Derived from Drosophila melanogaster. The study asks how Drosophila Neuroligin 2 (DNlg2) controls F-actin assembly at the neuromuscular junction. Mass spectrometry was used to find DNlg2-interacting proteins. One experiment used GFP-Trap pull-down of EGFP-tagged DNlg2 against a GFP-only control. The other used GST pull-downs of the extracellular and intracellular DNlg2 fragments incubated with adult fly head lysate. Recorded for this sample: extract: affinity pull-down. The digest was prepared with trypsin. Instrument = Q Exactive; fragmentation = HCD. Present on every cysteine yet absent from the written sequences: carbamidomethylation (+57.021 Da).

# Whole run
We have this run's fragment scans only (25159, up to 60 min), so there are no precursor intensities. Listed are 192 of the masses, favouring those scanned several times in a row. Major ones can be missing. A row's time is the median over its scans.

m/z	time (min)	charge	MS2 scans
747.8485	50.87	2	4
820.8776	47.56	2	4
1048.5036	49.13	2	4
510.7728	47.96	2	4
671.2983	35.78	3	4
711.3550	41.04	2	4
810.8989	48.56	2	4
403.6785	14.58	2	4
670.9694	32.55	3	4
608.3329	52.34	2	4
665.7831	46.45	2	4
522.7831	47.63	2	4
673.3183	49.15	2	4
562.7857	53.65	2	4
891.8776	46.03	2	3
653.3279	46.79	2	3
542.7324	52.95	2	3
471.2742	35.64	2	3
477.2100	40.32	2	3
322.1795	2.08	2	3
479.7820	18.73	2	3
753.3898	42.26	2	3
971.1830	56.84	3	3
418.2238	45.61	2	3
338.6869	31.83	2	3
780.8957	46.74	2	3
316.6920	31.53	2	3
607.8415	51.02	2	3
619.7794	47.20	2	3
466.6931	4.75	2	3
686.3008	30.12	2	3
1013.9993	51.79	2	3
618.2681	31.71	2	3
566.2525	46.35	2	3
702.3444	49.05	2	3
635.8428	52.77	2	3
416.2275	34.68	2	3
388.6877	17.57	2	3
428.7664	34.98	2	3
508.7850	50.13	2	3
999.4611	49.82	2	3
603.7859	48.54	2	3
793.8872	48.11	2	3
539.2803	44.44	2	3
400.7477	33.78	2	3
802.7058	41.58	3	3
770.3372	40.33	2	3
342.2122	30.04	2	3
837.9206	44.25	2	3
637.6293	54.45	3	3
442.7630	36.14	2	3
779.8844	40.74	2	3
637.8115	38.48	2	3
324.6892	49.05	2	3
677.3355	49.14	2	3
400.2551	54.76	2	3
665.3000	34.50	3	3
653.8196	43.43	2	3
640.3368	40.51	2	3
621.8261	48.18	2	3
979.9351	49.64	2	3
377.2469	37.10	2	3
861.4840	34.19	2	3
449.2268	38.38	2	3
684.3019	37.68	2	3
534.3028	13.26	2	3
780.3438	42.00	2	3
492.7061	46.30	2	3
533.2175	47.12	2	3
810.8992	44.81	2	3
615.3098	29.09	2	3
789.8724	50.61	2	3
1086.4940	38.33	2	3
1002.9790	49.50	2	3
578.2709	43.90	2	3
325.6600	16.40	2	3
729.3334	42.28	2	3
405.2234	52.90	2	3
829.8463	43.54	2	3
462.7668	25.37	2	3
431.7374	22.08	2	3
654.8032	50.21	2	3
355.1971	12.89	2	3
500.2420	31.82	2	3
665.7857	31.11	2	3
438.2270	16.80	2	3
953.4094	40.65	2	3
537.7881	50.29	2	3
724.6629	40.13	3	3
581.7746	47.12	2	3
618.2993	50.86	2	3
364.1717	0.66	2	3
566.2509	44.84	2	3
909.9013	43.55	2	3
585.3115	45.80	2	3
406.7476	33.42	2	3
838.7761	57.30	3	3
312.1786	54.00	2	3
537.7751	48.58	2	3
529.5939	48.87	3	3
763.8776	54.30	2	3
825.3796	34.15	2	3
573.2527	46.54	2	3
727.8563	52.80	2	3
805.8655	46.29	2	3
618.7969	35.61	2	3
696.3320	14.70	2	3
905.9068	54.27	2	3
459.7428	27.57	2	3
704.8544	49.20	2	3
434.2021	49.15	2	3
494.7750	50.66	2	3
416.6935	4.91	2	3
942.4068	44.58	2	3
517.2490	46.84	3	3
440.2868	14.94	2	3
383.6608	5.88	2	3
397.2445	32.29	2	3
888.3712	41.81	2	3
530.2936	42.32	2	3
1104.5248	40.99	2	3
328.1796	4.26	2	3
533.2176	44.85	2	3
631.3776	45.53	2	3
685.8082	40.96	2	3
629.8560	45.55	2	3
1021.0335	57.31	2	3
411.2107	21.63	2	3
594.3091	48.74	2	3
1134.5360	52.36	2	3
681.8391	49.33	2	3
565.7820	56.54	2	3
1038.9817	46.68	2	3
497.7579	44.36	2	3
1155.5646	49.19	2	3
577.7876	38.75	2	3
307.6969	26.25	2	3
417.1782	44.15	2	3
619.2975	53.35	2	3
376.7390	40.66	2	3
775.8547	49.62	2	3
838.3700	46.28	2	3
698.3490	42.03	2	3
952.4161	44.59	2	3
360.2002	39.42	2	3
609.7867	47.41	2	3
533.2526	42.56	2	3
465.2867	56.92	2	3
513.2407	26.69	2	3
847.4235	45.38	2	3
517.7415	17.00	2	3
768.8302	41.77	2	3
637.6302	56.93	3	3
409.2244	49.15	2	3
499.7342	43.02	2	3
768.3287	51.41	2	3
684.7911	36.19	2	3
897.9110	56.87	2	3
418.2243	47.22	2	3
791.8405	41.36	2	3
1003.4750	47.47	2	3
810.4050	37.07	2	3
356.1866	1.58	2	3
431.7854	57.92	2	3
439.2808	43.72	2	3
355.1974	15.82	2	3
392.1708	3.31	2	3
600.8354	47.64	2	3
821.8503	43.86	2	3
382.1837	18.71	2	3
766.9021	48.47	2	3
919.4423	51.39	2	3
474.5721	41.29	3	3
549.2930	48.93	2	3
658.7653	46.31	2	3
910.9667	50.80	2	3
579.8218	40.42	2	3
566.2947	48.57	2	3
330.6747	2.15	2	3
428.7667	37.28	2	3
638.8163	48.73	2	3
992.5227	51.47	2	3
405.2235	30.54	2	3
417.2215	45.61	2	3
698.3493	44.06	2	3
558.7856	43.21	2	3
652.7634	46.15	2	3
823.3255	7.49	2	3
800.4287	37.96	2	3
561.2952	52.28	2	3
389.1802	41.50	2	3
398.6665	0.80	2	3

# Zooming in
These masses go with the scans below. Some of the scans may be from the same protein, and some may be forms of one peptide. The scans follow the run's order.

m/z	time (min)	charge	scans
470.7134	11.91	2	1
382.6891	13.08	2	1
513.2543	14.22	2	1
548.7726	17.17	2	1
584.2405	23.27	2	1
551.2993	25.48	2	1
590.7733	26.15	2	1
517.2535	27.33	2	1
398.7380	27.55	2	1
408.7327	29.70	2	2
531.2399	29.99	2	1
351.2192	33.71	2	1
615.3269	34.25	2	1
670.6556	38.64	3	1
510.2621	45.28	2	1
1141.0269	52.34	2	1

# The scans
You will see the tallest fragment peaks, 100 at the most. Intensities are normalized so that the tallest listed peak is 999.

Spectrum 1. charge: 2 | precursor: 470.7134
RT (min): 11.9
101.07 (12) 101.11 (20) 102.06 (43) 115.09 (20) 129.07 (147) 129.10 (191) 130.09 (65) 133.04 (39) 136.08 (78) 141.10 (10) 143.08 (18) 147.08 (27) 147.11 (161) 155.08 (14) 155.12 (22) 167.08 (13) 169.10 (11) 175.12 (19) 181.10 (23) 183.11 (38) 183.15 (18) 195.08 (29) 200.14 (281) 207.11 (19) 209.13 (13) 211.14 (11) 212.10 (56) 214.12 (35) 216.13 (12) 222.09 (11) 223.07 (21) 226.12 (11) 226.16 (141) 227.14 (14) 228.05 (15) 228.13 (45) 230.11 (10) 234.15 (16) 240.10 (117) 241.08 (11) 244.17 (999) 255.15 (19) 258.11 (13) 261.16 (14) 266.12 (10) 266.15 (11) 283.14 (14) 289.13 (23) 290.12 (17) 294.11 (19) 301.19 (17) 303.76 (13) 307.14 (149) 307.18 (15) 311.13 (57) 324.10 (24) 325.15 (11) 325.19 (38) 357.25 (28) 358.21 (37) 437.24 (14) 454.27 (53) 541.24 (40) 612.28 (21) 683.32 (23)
Matched peaks: y1 +K (147.11) | y2 +C (307.14) | y4 +AY (541.24) | y5 +A (612.28) | y6 +A (683.32) | b2 +EQ (258.11) | y1-H2O (129.10) | y1-NH3 (130.09) | y2-H2O (289.13) | y2-NH3 (290.12) | b2-H2O (240.10) | b2-NH3 (241.08) | b3-H2O (311.13) | a1 (102.06) | a2 (230.11) | int. AAA (214.12) | imm. Q (101.07) | imm. K (101.11) | imm. C(cam) (133.04) | imm. Y (136.08)
Peptide call: EQAAAYCK (confidence 0.99)

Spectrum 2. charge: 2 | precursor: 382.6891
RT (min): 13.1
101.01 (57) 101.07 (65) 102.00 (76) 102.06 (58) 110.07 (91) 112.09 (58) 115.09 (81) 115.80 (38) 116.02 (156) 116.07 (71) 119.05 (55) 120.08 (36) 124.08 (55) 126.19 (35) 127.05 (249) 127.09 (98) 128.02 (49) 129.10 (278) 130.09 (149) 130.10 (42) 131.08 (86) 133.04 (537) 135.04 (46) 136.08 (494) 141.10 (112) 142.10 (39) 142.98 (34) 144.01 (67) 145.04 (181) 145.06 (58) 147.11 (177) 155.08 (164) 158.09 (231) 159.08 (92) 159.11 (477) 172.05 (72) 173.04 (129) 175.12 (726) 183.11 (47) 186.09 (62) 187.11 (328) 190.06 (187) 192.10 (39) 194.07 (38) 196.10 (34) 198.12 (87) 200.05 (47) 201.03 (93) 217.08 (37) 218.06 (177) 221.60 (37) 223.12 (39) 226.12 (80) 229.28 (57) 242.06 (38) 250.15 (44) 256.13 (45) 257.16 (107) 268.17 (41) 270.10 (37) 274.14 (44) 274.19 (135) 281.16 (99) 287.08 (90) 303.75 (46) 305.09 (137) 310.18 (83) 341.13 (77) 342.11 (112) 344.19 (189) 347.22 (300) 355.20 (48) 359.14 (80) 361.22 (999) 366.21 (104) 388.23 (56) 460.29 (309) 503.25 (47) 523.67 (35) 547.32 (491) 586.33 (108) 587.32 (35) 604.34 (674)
Matched peaks: y1 +R (175.12) | y2 +V (274.19) | y3 +S (361.22) | y4 +V (460.29) | y5 +S (547.32) | y6 +G (604.34) | b2 +CG (218.06) | b3 +S (305.09) | y1-NH3 (158.09) | y2-NH3 (257.16) | y3-NH3 (344.19) | y6-H2O (586.33) | b2-H2O (200.05) | b3-H2O (287.08) | a1 (133.04) | a2 (190.06) | int. GS-H2O (127.05) | int. GS (145.06) | int. SV-CO (159.11) | int. SV (187.11) | int. SVS-H2O (256.13) | int. SVS (274.14) | imm. R-NH3 (112.09)
Peptide call: CGSVSVR (confidence 0.99)

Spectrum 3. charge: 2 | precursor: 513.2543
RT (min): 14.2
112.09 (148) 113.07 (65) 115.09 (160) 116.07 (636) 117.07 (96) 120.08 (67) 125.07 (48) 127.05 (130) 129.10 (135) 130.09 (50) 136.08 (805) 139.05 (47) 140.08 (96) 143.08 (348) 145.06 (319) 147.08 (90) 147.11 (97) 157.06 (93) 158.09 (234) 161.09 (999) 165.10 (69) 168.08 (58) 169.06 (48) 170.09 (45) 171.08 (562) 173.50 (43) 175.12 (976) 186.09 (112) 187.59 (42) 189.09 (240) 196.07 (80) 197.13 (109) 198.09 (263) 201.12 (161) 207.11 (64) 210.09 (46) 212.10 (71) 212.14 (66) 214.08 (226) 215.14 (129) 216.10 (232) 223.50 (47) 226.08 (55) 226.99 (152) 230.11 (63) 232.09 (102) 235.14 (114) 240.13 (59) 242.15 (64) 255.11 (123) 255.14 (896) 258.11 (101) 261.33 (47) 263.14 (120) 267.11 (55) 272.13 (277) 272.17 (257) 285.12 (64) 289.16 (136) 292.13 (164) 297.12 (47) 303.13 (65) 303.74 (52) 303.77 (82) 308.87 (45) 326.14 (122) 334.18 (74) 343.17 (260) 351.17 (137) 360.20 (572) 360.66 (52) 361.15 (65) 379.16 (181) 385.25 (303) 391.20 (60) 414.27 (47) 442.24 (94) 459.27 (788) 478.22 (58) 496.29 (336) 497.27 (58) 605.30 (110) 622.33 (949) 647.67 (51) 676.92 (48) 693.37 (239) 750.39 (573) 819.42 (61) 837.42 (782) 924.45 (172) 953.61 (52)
Matched peaks: y1 +R (175.12) | y2 +N (289.16) | y3 +A (360.20) | y4 +V (459.27) | y5 +Y (622.33) | y6 +A (693.37) | y7 +G (750.39) | y8 +S (837.42) | y9 +S (924.45) | b2 +TS (189.09) | y1-NH3 (158.09) | y2-NH3 (272.13) | y3-NH3 (343.17) | y4-NH3 (442.24) | y5-NH3 (605.30) | y8-H2O (819.42) | b2-H2O (171.08) | b3-H2O (258.11) | a2 (161.09) | int. SG-CO (117.07) | int. SG-H2O (127.05) | int. SG (145.06) | int. AN (186.09) | int. SGA-H2O (198.09) | int. SSG-H2O (214.08) | int. SGA (216.10) | int. SSG (232.09) | int. YV-CO (235.14) | int. YV (263.14) | int. GAY (292.13) | int. SSGA (303.13) | int. AYV (334.18) | int. SGAY (379.16) | imm. R-NH3 (112.09) | imm. Y (136.08)
Peptide call: TSSGAYVANR (confidence 0.99)

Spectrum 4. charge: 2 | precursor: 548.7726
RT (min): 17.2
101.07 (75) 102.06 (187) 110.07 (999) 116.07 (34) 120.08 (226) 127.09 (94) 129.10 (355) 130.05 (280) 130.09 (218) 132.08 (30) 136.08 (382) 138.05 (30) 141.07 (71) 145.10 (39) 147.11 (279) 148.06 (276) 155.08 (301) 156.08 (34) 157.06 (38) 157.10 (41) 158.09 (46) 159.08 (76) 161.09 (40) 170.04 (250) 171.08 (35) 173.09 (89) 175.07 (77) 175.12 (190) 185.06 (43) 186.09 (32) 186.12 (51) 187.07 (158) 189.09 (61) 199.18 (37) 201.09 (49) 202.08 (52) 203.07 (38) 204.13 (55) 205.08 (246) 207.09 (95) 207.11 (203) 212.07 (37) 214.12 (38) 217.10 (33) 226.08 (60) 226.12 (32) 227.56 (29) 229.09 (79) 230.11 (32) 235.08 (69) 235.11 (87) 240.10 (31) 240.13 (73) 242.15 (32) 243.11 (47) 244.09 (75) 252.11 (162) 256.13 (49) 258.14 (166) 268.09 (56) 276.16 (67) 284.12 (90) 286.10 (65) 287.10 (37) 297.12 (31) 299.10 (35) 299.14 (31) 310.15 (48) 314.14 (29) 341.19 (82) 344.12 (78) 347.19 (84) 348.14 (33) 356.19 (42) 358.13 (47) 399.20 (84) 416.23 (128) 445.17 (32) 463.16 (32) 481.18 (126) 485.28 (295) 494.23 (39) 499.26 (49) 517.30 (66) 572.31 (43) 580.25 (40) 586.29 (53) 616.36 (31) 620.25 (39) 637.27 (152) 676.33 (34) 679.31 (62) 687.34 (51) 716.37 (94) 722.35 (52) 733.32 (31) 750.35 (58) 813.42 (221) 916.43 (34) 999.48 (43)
Matched peaks: y1 +K (147.11) | y2 +E (276.16) | y3 +A (347.19) | y5 +GL (517.30) | y6 +V (616.36) | b2 +HN (252.11) | b4 +ND (481.18) | b5 +V (580.25) | b6 +G (637.27) | b7 +L (750.35) | y1-H2O (129.10) | y1-NH3 (130.09) | y2-H2O (258.14) | b2-NH3 (235.08) | b3-H2O (348.14) | b4-H2O (463.16) | b6-NH3 (620.25) | b7-NH3 (733.32) | a7 (722.35) | int. GLA (242.15) | int. NND (344.12) | imm. E (102.06) | imm. H (110.07)
Peptide call: HNNDVGLAEK (confidence 0.99)

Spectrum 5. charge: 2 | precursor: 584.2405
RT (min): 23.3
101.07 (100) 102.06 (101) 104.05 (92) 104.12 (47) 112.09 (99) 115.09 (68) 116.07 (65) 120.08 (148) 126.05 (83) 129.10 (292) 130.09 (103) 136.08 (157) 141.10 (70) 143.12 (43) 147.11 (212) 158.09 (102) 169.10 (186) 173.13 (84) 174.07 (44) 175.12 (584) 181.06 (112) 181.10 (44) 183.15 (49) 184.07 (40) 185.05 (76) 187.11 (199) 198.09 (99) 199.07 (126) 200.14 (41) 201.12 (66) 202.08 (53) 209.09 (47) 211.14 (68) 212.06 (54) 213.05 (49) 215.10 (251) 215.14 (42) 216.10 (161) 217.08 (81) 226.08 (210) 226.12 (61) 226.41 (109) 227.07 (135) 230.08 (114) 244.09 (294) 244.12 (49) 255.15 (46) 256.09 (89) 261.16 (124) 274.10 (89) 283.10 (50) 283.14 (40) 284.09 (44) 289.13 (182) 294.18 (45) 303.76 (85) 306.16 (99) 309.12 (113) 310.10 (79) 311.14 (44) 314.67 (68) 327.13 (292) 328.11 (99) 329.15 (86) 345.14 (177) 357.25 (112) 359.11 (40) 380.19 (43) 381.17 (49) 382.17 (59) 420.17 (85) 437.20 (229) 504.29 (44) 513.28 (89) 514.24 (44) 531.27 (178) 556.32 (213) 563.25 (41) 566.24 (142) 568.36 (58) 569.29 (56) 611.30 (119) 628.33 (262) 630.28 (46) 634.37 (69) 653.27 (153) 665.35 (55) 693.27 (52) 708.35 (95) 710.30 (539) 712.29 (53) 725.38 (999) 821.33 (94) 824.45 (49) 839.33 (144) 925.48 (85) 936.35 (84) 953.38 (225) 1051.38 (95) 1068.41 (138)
Matched peaks: y1 +R (175.12) | y2 +M (306.16) | y3 +M (437.20) | y4 +E (566.24) | y5 +S (653.27) | y6 +G (710.30) | y7^2 +E (420.17) | y8 +N (953.38) | y9 +D (1068.41) | b2 +VD (215.10) | b3 +N (329.15) | y1-NH3 (158.09) | y2-NH3 (289.13) | y6-NH3 (693.27) | y7-H2O (821.33) | y8-NH3 (936.35) | y9-NH3 (1051.38) | b3-H2O (311.14) | a2 (187.11) | int. EGS-H2O (256.09) | int. EGS (274.10) | imm. E (102.06) | imm. M (104.05) | imm. R-NH3 (112.09)
Peptide call: VDNEGSEMMR (confidence 0.99)

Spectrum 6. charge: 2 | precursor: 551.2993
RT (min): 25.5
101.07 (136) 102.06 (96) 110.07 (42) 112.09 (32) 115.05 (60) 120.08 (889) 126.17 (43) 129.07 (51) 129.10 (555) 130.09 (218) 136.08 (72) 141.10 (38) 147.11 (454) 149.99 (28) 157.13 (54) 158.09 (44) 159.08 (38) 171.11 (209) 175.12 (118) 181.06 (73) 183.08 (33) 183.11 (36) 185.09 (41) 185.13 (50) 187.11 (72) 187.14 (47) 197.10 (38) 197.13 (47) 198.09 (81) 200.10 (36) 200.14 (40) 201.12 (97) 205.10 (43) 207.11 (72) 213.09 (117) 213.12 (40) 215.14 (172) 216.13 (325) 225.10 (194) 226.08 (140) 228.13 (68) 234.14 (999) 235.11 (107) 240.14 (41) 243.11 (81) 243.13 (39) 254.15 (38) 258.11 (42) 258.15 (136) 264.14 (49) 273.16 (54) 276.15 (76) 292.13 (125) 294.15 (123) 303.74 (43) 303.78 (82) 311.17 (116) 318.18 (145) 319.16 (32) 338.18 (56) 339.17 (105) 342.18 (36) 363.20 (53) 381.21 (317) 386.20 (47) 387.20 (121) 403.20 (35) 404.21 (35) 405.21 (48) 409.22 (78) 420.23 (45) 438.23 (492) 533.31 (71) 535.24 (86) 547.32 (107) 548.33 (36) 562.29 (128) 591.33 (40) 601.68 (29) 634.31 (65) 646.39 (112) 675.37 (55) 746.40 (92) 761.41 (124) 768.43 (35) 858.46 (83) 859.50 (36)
Matched peaks: y1 +K (147.11) | y2 +E (276.15) | y3 +Q (404.21) | y5 +SA (562.29) | y6 +L (675.37) | y6^2 (338.18) | y7 +A (746.40) | y8 +I (859.50) | b2 +QN (243.11) | y1-H2O (129.10) | y1-NH3 (130.09) | y2-H2O (258.15) | y3-H2O (386.20) | b2-H2O (225.10) | b2-NH3 (226.08) | b3-NH3 (339.17) | b4-H2O (409.22) | a1 (101.07) | imm. E (102.06)
Peptide call: QNIALSAQEK (confidence 0.99)

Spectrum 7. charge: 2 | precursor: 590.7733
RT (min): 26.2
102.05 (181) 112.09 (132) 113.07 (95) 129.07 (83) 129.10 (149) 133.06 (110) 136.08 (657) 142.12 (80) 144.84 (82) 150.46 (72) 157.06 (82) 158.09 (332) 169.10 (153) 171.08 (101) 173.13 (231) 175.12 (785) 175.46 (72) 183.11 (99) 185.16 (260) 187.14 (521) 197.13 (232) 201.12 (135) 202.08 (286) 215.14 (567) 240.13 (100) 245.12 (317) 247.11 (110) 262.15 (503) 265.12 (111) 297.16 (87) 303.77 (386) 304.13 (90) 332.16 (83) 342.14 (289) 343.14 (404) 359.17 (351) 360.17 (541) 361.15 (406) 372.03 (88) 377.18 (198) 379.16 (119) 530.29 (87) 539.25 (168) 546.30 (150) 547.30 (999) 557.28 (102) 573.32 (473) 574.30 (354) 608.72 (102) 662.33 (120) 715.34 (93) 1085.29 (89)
Matched peaks: none made
Peptide call: not identified

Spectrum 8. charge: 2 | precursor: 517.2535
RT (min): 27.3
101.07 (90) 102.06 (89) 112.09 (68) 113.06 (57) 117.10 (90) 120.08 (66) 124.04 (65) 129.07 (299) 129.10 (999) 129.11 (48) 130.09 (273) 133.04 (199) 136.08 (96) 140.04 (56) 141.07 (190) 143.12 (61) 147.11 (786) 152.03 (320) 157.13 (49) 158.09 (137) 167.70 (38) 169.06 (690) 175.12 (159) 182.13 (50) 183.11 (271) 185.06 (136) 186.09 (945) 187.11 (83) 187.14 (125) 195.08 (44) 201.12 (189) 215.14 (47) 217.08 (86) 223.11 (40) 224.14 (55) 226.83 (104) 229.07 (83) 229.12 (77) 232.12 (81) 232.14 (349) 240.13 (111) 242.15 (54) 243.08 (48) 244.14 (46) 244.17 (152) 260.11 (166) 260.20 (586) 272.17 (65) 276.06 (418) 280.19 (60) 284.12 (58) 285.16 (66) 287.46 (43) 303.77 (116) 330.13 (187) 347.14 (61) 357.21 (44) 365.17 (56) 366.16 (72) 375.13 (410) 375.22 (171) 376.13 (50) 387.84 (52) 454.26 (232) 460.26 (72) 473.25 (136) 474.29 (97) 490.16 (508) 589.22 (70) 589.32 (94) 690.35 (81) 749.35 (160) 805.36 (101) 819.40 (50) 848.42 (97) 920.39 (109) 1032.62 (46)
Matched peaks: y1 +K (147.11) | y2 +I (260.20) | y3 +D (375.22) | y4 +V (474.29) | y5 +D (589.32) | y6 +C (749.35) | y7 +V (848.42) | b2 +GQ (186.09) | b3 +V (285.16) | y1-H2O (129.10) | y1-NH3 (130.09) | y3-H2O (357.21) | b2-NH3 (169.06) | a2 (158.09) | int. DVD (330.13) | int. VCD (375.13) | int. CDVD (490.16) | imm. Q (101.07) | imm. C(cam) (133.04)
Peptide call: GQVCDVDIK (confidence 0.99)

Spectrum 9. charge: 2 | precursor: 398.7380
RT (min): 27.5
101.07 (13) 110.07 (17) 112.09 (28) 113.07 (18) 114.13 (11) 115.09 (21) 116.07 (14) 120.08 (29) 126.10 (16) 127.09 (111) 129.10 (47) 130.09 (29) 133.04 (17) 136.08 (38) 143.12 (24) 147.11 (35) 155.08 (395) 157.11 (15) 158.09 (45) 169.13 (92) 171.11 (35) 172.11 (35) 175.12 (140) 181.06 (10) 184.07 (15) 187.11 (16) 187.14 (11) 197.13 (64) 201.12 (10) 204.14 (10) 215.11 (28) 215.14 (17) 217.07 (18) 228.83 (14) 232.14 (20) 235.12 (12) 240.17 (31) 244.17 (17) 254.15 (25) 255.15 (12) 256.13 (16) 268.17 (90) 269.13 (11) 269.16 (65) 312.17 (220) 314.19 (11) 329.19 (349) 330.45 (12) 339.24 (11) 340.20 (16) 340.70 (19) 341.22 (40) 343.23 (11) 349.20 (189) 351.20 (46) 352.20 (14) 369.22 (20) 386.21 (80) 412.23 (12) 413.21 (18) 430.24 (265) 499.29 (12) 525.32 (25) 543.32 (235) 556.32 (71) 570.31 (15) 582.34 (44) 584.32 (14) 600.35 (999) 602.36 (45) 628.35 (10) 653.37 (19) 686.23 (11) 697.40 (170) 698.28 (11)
Matched peaks: y1 +R (175.12) | y2 +G (232.14) | y3 +P (329.19) | y4 +T (430.24) | y5 +L (543.32) | y6 +G (600.35) | y7 +P (697.40) | y7^2 (349.20) | b2 +VP (197.13) | b3 +G (254.15) | y1-H2O (157.11) | y1-NH3 (158.09) | y2-NH3 (215.11) | y3-NH3 (312.17) | y4-H2O (412.23) | y4-NH3 (413.21) | y5-H2O (525.32) | y6-H2O (582.34) | y7-H2O^2 (340.20) | a2 (169.13) | int. PG-CO (127.09) | int. GL-CO (143.12) | int. PG (155.08) | int. GL (171.11) | int. LT-CO (187.14) | int. LT (215.14) | int. TPG (256.13) | int. PGL (268.17) | int. PGLT (369.22) | imm. R-NH3 (112.09)
Peptide call: VPGLTPGR (confidence 0.99)

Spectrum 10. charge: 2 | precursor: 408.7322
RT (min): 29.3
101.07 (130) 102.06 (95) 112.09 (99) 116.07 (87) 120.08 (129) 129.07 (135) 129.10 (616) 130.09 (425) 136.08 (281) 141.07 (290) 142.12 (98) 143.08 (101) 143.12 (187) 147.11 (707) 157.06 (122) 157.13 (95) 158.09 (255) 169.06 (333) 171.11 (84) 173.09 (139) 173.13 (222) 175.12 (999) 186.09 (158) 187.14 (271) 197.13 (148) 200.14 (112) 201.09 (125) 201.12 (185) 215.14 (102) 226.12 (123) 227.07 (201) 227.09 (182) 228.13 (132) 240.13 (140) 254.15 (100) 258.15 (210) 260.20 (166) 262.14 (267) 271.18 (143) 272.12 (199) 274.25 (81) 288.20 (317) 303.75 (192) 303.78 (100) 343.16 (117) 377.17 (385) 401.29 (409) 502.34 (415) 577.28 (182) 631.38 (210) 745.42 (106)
Matched peaks: y1 +R (175.12) | y2 +L (288.20) | y3 +L (401.29) | y4 +T (502.34) | y5 +E (631.38) | y6 +N (745.42) | b2 +AN (186.09) | y2-NH3 (271.18) | b2-NH3 (169.06) | a2 (158.09) | imm. E (102.06) | imm. R-NH3 (112.09)
Peptide call: ANETLLR (confidence 0.99)

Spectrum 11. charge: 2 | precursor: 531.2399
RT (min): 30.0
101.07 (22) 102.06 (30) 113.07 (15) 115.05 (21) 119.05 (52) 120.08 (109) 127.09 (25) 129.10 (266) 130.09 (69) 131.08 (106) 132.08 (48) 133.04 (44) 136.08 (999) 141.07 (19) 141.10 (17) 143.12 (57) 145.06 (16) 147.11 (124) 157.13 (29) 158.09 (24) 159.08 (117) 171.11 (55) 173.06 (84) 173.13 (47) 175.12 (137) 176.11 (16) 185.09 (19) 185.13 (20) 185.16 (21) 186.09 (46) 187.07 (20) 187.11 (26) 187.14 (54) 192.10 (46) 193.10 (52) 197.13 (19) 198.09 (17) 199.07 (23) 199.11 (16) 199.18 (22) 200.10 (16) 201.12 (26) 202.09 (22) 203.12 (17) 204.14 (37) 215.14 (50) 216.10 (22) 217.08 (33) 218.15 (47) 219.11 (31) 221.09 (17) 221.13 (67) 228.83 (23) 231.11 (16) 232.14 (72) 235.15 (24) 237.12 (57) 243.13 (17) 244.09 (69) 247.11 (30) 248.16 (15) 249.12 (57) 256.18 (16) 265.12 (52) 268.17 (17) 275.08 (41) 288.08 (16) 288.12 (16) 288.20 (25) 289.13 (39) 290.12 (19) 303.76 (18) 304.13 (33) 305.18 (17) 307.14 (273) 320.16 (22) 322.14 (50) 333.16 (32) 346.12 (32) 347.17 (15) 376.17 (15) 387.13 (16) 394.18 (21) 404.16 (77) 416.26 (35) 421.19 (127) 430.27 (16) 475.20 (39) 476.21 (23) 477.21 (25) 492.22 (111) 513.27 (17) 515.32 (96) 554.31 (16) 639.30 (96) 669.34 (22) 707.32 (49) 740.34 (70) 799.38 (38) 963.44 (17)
Matched peaks: y1 +K (147.11) | y2 +C (307.14) | y3 +N (421.19) | y4 +A (492.22) | y5 +F (639.30) | y6 +T (740.34) | b2 +TG (159.08) | b3 +Y (322.14) | y1-H2O (129.10) | y1-NH3 (130.09) | y2-H2O (289.13) | y2-NH3 (290.12) | y3-NH3 (404.16) | y4-NH3 (475.20) | b2-H2O (141.07) | b3-H2O (304.13) | a2 (131.08) | int. AN-CO (158.09) | int. AN (186.09) | int. GY-CO (193.10) | int. FA (219.11) | int. GY (221.09) | int. TF-CO (221.13) | int. TF-H2O (231.11) | int. YT-CO (237.12) | int. YT-H2O (247.11) | int. TF (249.12) | int. YT (265.12) | int. NC (275.08) | int. TFA (320.16) | int. FAN (333.16) | int. ANC (346.12) | imm. F (120.08) | imm. C(cam) (133.04) | imm. Y (136.08)
Peptide call: TGYTFANCK (confidence 0.99)

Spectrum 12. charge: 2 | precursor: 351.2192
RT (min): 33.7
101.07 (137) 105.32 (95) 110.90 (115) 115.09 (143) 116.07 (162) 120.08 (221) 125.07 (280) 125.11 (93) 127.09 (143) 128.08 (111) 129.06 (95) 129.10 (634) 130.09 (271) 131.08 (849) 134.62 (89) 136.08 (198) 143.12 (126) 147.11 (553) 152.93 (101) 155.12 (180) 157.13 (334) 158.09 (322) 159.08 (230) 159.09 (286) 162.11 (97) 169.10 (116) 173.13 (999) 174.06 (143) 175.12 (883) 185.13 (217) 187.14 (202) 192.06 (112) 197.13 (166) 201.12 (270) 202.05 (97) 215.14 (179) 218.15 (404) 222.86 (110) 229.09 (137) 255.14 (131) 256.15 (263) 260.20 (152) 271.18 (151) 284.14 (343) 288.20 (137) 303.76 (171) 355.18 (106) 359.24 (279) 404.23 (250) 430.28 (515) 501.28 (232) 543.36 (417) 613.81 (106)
Matched peaks: y1 +R (175.12) | y2 +L (288.20) | y3 +A (359.24) | y4 +A (430.28) | y5 +L (543.36) | b2 +SA (159.08) | y1-NH3 (158.09) | y2-NH3 (271.18) | a2 (131.08)
Peptide call: SALAALR (confidence 0.50) / SALAAIR (confidence 0.50)

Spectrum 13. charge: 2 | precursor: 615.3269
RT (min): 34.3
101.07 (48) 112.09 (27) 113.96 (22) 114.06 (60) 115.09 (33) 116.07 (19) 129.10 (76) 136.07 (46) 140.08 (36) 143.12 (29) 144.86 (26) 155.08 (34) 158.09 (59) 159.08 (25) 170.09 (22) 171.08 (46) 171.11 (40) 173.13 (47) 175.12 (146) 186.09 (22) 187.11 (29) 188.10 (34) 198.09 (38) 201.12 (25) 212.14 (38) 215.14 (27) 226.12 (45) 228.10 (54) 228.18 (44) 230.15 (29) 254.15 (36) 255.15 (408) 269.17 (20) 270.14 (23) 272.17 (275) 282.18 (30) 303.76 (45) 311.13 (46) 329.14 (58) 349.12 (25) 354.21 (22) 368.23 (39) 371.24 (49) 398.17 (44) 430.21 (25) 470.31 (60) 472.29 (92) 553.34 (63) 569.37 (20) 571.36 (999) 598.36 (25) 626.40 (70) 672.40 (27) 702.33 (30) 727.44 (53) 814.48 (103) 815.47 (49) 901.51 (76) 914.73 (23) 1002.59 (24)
Matched peaks: y1 +R (175.12) | y2 +P (272.17) | y3 +V (371.24) | y4 +V (470.31) | y5 +V (569.37) | y6 +G (626.40) | y7 +T (727.44) | y8 +S (814.48) | y9 +S (901.51) | b1 +(+42.01)-A (114.06) | b2 +N (228.10) | b3 +T (329.14) | y1-NH3 (158.09) | y2-NH3 (255.15) | y3-NH3 (354.21) | b3-H2O (311.13) | b4-H2O (398.17) | imm. R-NH3 (112.09)
Peptide call: (+42.01)-ANTSSTGVVVPR (confidence 0.99)

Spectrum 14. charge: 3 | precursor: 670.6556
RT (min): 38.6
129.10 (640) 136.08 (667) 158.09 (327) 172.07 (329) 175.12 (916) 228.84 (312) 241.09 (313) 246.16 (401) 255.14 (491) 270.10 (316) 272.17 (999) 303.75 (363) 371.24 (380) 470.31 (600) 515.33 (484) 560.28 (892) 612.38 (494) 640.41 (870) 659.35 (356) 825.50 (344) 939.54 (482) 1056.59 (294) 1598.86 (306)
Matched peaks: y1 +R (175.12) | y2 +P (272.17) | y3 +V (371.24) | y4 +V (470.31) | y6 +AV (640.41) | y9 +GGA (825.50) | y11 +GG (939.54) | b3 +GGG (172.07) | y1-NH3 (158.09) | y2-NH3 (255.14)
Peptide call: GGGGGGGGGGGGGGGSGAGGGGAAVVVPR (confidence 0.90)

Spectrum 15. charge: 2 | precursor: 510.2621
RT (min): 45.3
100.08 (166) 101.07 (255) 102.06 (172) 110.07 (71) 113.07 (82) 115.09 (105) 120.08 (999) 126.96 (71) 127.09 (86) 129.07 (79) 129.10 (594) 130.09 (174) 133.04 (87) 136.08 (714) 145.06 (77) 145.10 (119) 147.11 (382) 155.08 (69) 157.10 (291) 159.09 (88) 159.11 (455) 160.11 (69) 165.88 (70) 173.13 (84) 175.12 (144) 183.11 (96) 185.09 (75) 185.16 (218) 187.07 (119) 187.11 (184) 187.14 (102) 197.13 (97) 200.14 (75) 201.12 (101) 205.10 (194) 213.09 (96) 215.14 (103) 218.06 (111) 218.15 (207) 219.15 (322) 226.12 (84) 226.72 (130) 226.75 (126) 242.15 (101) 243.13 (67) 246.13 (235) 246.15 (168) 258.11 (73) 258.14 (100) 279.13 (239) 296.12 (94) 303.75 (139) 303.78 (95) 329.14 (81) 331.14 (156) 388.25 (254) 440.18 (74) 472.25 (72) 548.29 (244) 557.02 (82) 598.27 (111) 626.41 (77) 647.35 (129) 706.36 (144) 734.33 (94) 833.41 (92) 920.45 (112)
Matched peaks: y1 +K (147.11) | y2 +A (218.15) | y4 +GL (388.25) | y5 +C (548.29) | y6 +V (647.35) | y8 +GE (833.41) | y9 +S (920.45) | b2 +VS (187.11) | y1-H2O (129.10) | y1-NH3 (130.09) | y2-H2O (200.14) | y2-NH3 (201.12) | b3-H2O (226.12) | a2 (159.11) | int. GLA (242.15) | int. CGL (331.14) | imm. E (102.06) | imm. C(cam) (133.04)
Peptide call: VSGEVCGLAK (confidence 0.99)

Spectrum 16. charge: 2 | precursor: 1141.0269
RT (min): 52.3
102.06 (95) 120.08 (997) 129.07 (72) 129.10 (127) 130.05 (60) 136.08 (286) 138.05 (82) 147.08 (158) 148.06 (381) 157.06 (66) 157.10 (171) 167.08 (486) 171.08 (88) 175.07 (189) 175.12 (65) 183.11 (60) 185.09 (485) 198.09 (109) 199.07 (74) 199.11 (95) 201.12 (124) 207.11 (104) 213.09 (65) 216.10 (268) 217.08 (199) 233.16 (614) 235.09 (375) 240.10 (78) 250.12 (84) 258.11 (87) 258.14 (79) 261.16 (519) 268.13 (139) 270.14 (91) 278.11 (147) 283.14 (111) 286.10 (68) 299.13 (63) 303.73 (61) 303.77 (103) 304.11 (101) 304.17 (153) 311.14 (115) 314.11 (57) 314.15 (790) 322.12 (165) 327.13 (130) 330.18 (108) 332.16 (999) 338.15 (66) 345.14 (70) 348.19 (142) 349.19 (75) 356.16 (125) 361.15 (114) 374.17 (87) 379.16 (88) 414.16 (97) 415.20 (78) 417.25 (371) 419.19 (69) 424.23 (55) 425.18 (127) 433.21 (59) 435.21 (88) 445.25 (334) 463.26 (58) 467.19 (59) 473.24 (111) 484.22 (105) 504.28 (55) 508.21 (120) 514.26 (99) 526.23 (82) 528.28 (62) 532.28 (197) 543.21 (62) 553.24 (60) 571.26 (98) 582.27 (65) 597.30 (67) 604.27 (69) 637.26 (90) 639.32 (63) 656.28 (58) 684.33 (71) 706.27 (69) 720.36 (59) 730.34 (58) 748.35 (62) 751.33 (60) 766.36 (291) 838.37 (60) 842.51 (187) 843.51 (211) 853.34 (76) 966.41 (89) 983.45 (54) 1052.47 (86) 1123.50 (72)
Matched peaks: y1 +E (148.06) | y2 +S (235.09) | y3 +S (322.12) | y4 +I (435.21) | y5 +F (582.27) | y7 +PS (766.36) | b2 +IF (261.16) | b3 +Y (424.23) | b5 +NT (639.32) | b9 (983.45) | y1-H2O (130.05) | y2-H2O (217.08) | y3-H2O (304.11) | y7-H2O (748.35) | b6-NH3 (751.33) | b7-NH3 (838.37) | b9-NH3 (966.41) | b10-H2O (1052.47) | b11-H2O (1123.50) | a2 (233.16) | int. SGA-H2O (198.09) | int. SGA (216.10) | int. SAV (258.14) | int. PSF-H2O (314.15) | int. NTE-H2O (327.13) | int. SFI-H2O (330.18) | int. PSF (332.16) | int. NTE (345.14) | int. SFI (348.19) | int. YNT-H2O (361.15) | int. YNT (379.16) | int. FYN (425.18) | int. PSFI (445.25) | int. FYNT (526.23) | imm. E (102.06) | imm. F (120.08) | imm. Y (136.08)
Peptide call: IFYNTESGASAVSSTPSFISSE (confidence 0.90)

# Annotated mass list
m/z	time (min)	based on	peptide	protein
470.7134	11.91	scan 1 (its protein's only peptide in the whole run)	EQAAAYCK	Sps1 (rests on one peptide)
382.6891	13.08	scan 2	CGSVSVR	RpS2
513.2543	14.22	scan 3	TSSGAYVANR	Prosbeta1
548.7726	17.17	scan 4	HNNDVGLAEK	mEFTs
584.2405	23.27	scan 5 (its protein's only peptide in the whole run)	VDNEGSEMMR	Yod1 (rests on one peptide)
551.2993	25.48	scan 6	QNIALSAQEK	Rbcn-3A
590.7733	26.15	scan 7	unknown	-
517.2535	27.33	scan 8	GQVCDVDIK	nrv2
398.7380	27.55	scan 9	VPGLTPGR	nrv2
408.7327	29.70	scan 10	ANETLLR	Rbcn-3A
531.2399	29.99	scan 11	TGYTFANCK	mEFTs
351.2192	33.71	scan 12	SALAALR (I or L uncertain)	mEFTs
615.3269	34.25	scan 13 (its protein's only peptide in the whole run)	(+42.01)-ANTSSTGVVVPR	Uev1A (rests on one peptide)
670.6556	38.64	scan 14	GGGGGGGGGGGGGGGSGAGGGGAAVVVPR	Cpr49Ab
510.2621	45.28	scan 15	VSGEVCGLAK	Sod1
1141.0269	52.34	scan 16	IFYNTESGASAVSSTPSFISSE	Prosbeta1

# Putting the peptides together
- Scans 3 and 16: 2 peptides of Proteasome subunit beta (Prosbeta1, Q95SA6). These scans cover residues 35-44 and 203-224 of its 224 residues.
- Scans 4, 11 and 12: 3 peptides of Elongation factor Ts, mitochondrial (mEFTs, Q9VJC7). These scans cover residues 30-36, 39-47 and 53-62 of its 318 residues.
- Scans 6 and 10: 2 peptides of Uncharacterized protein DmX (Rbcn-3A, Q24593). These scans cover residues 2178-2187 and 2478-2484 of its 3429 residues.
- Scans 8 and 9: 2 peptides of Sodium/potassium-transporting ATPase subunit beta-2 (nrv2, Q24048). These scans cover residues 139-146 and 162-170 of its 323 residues.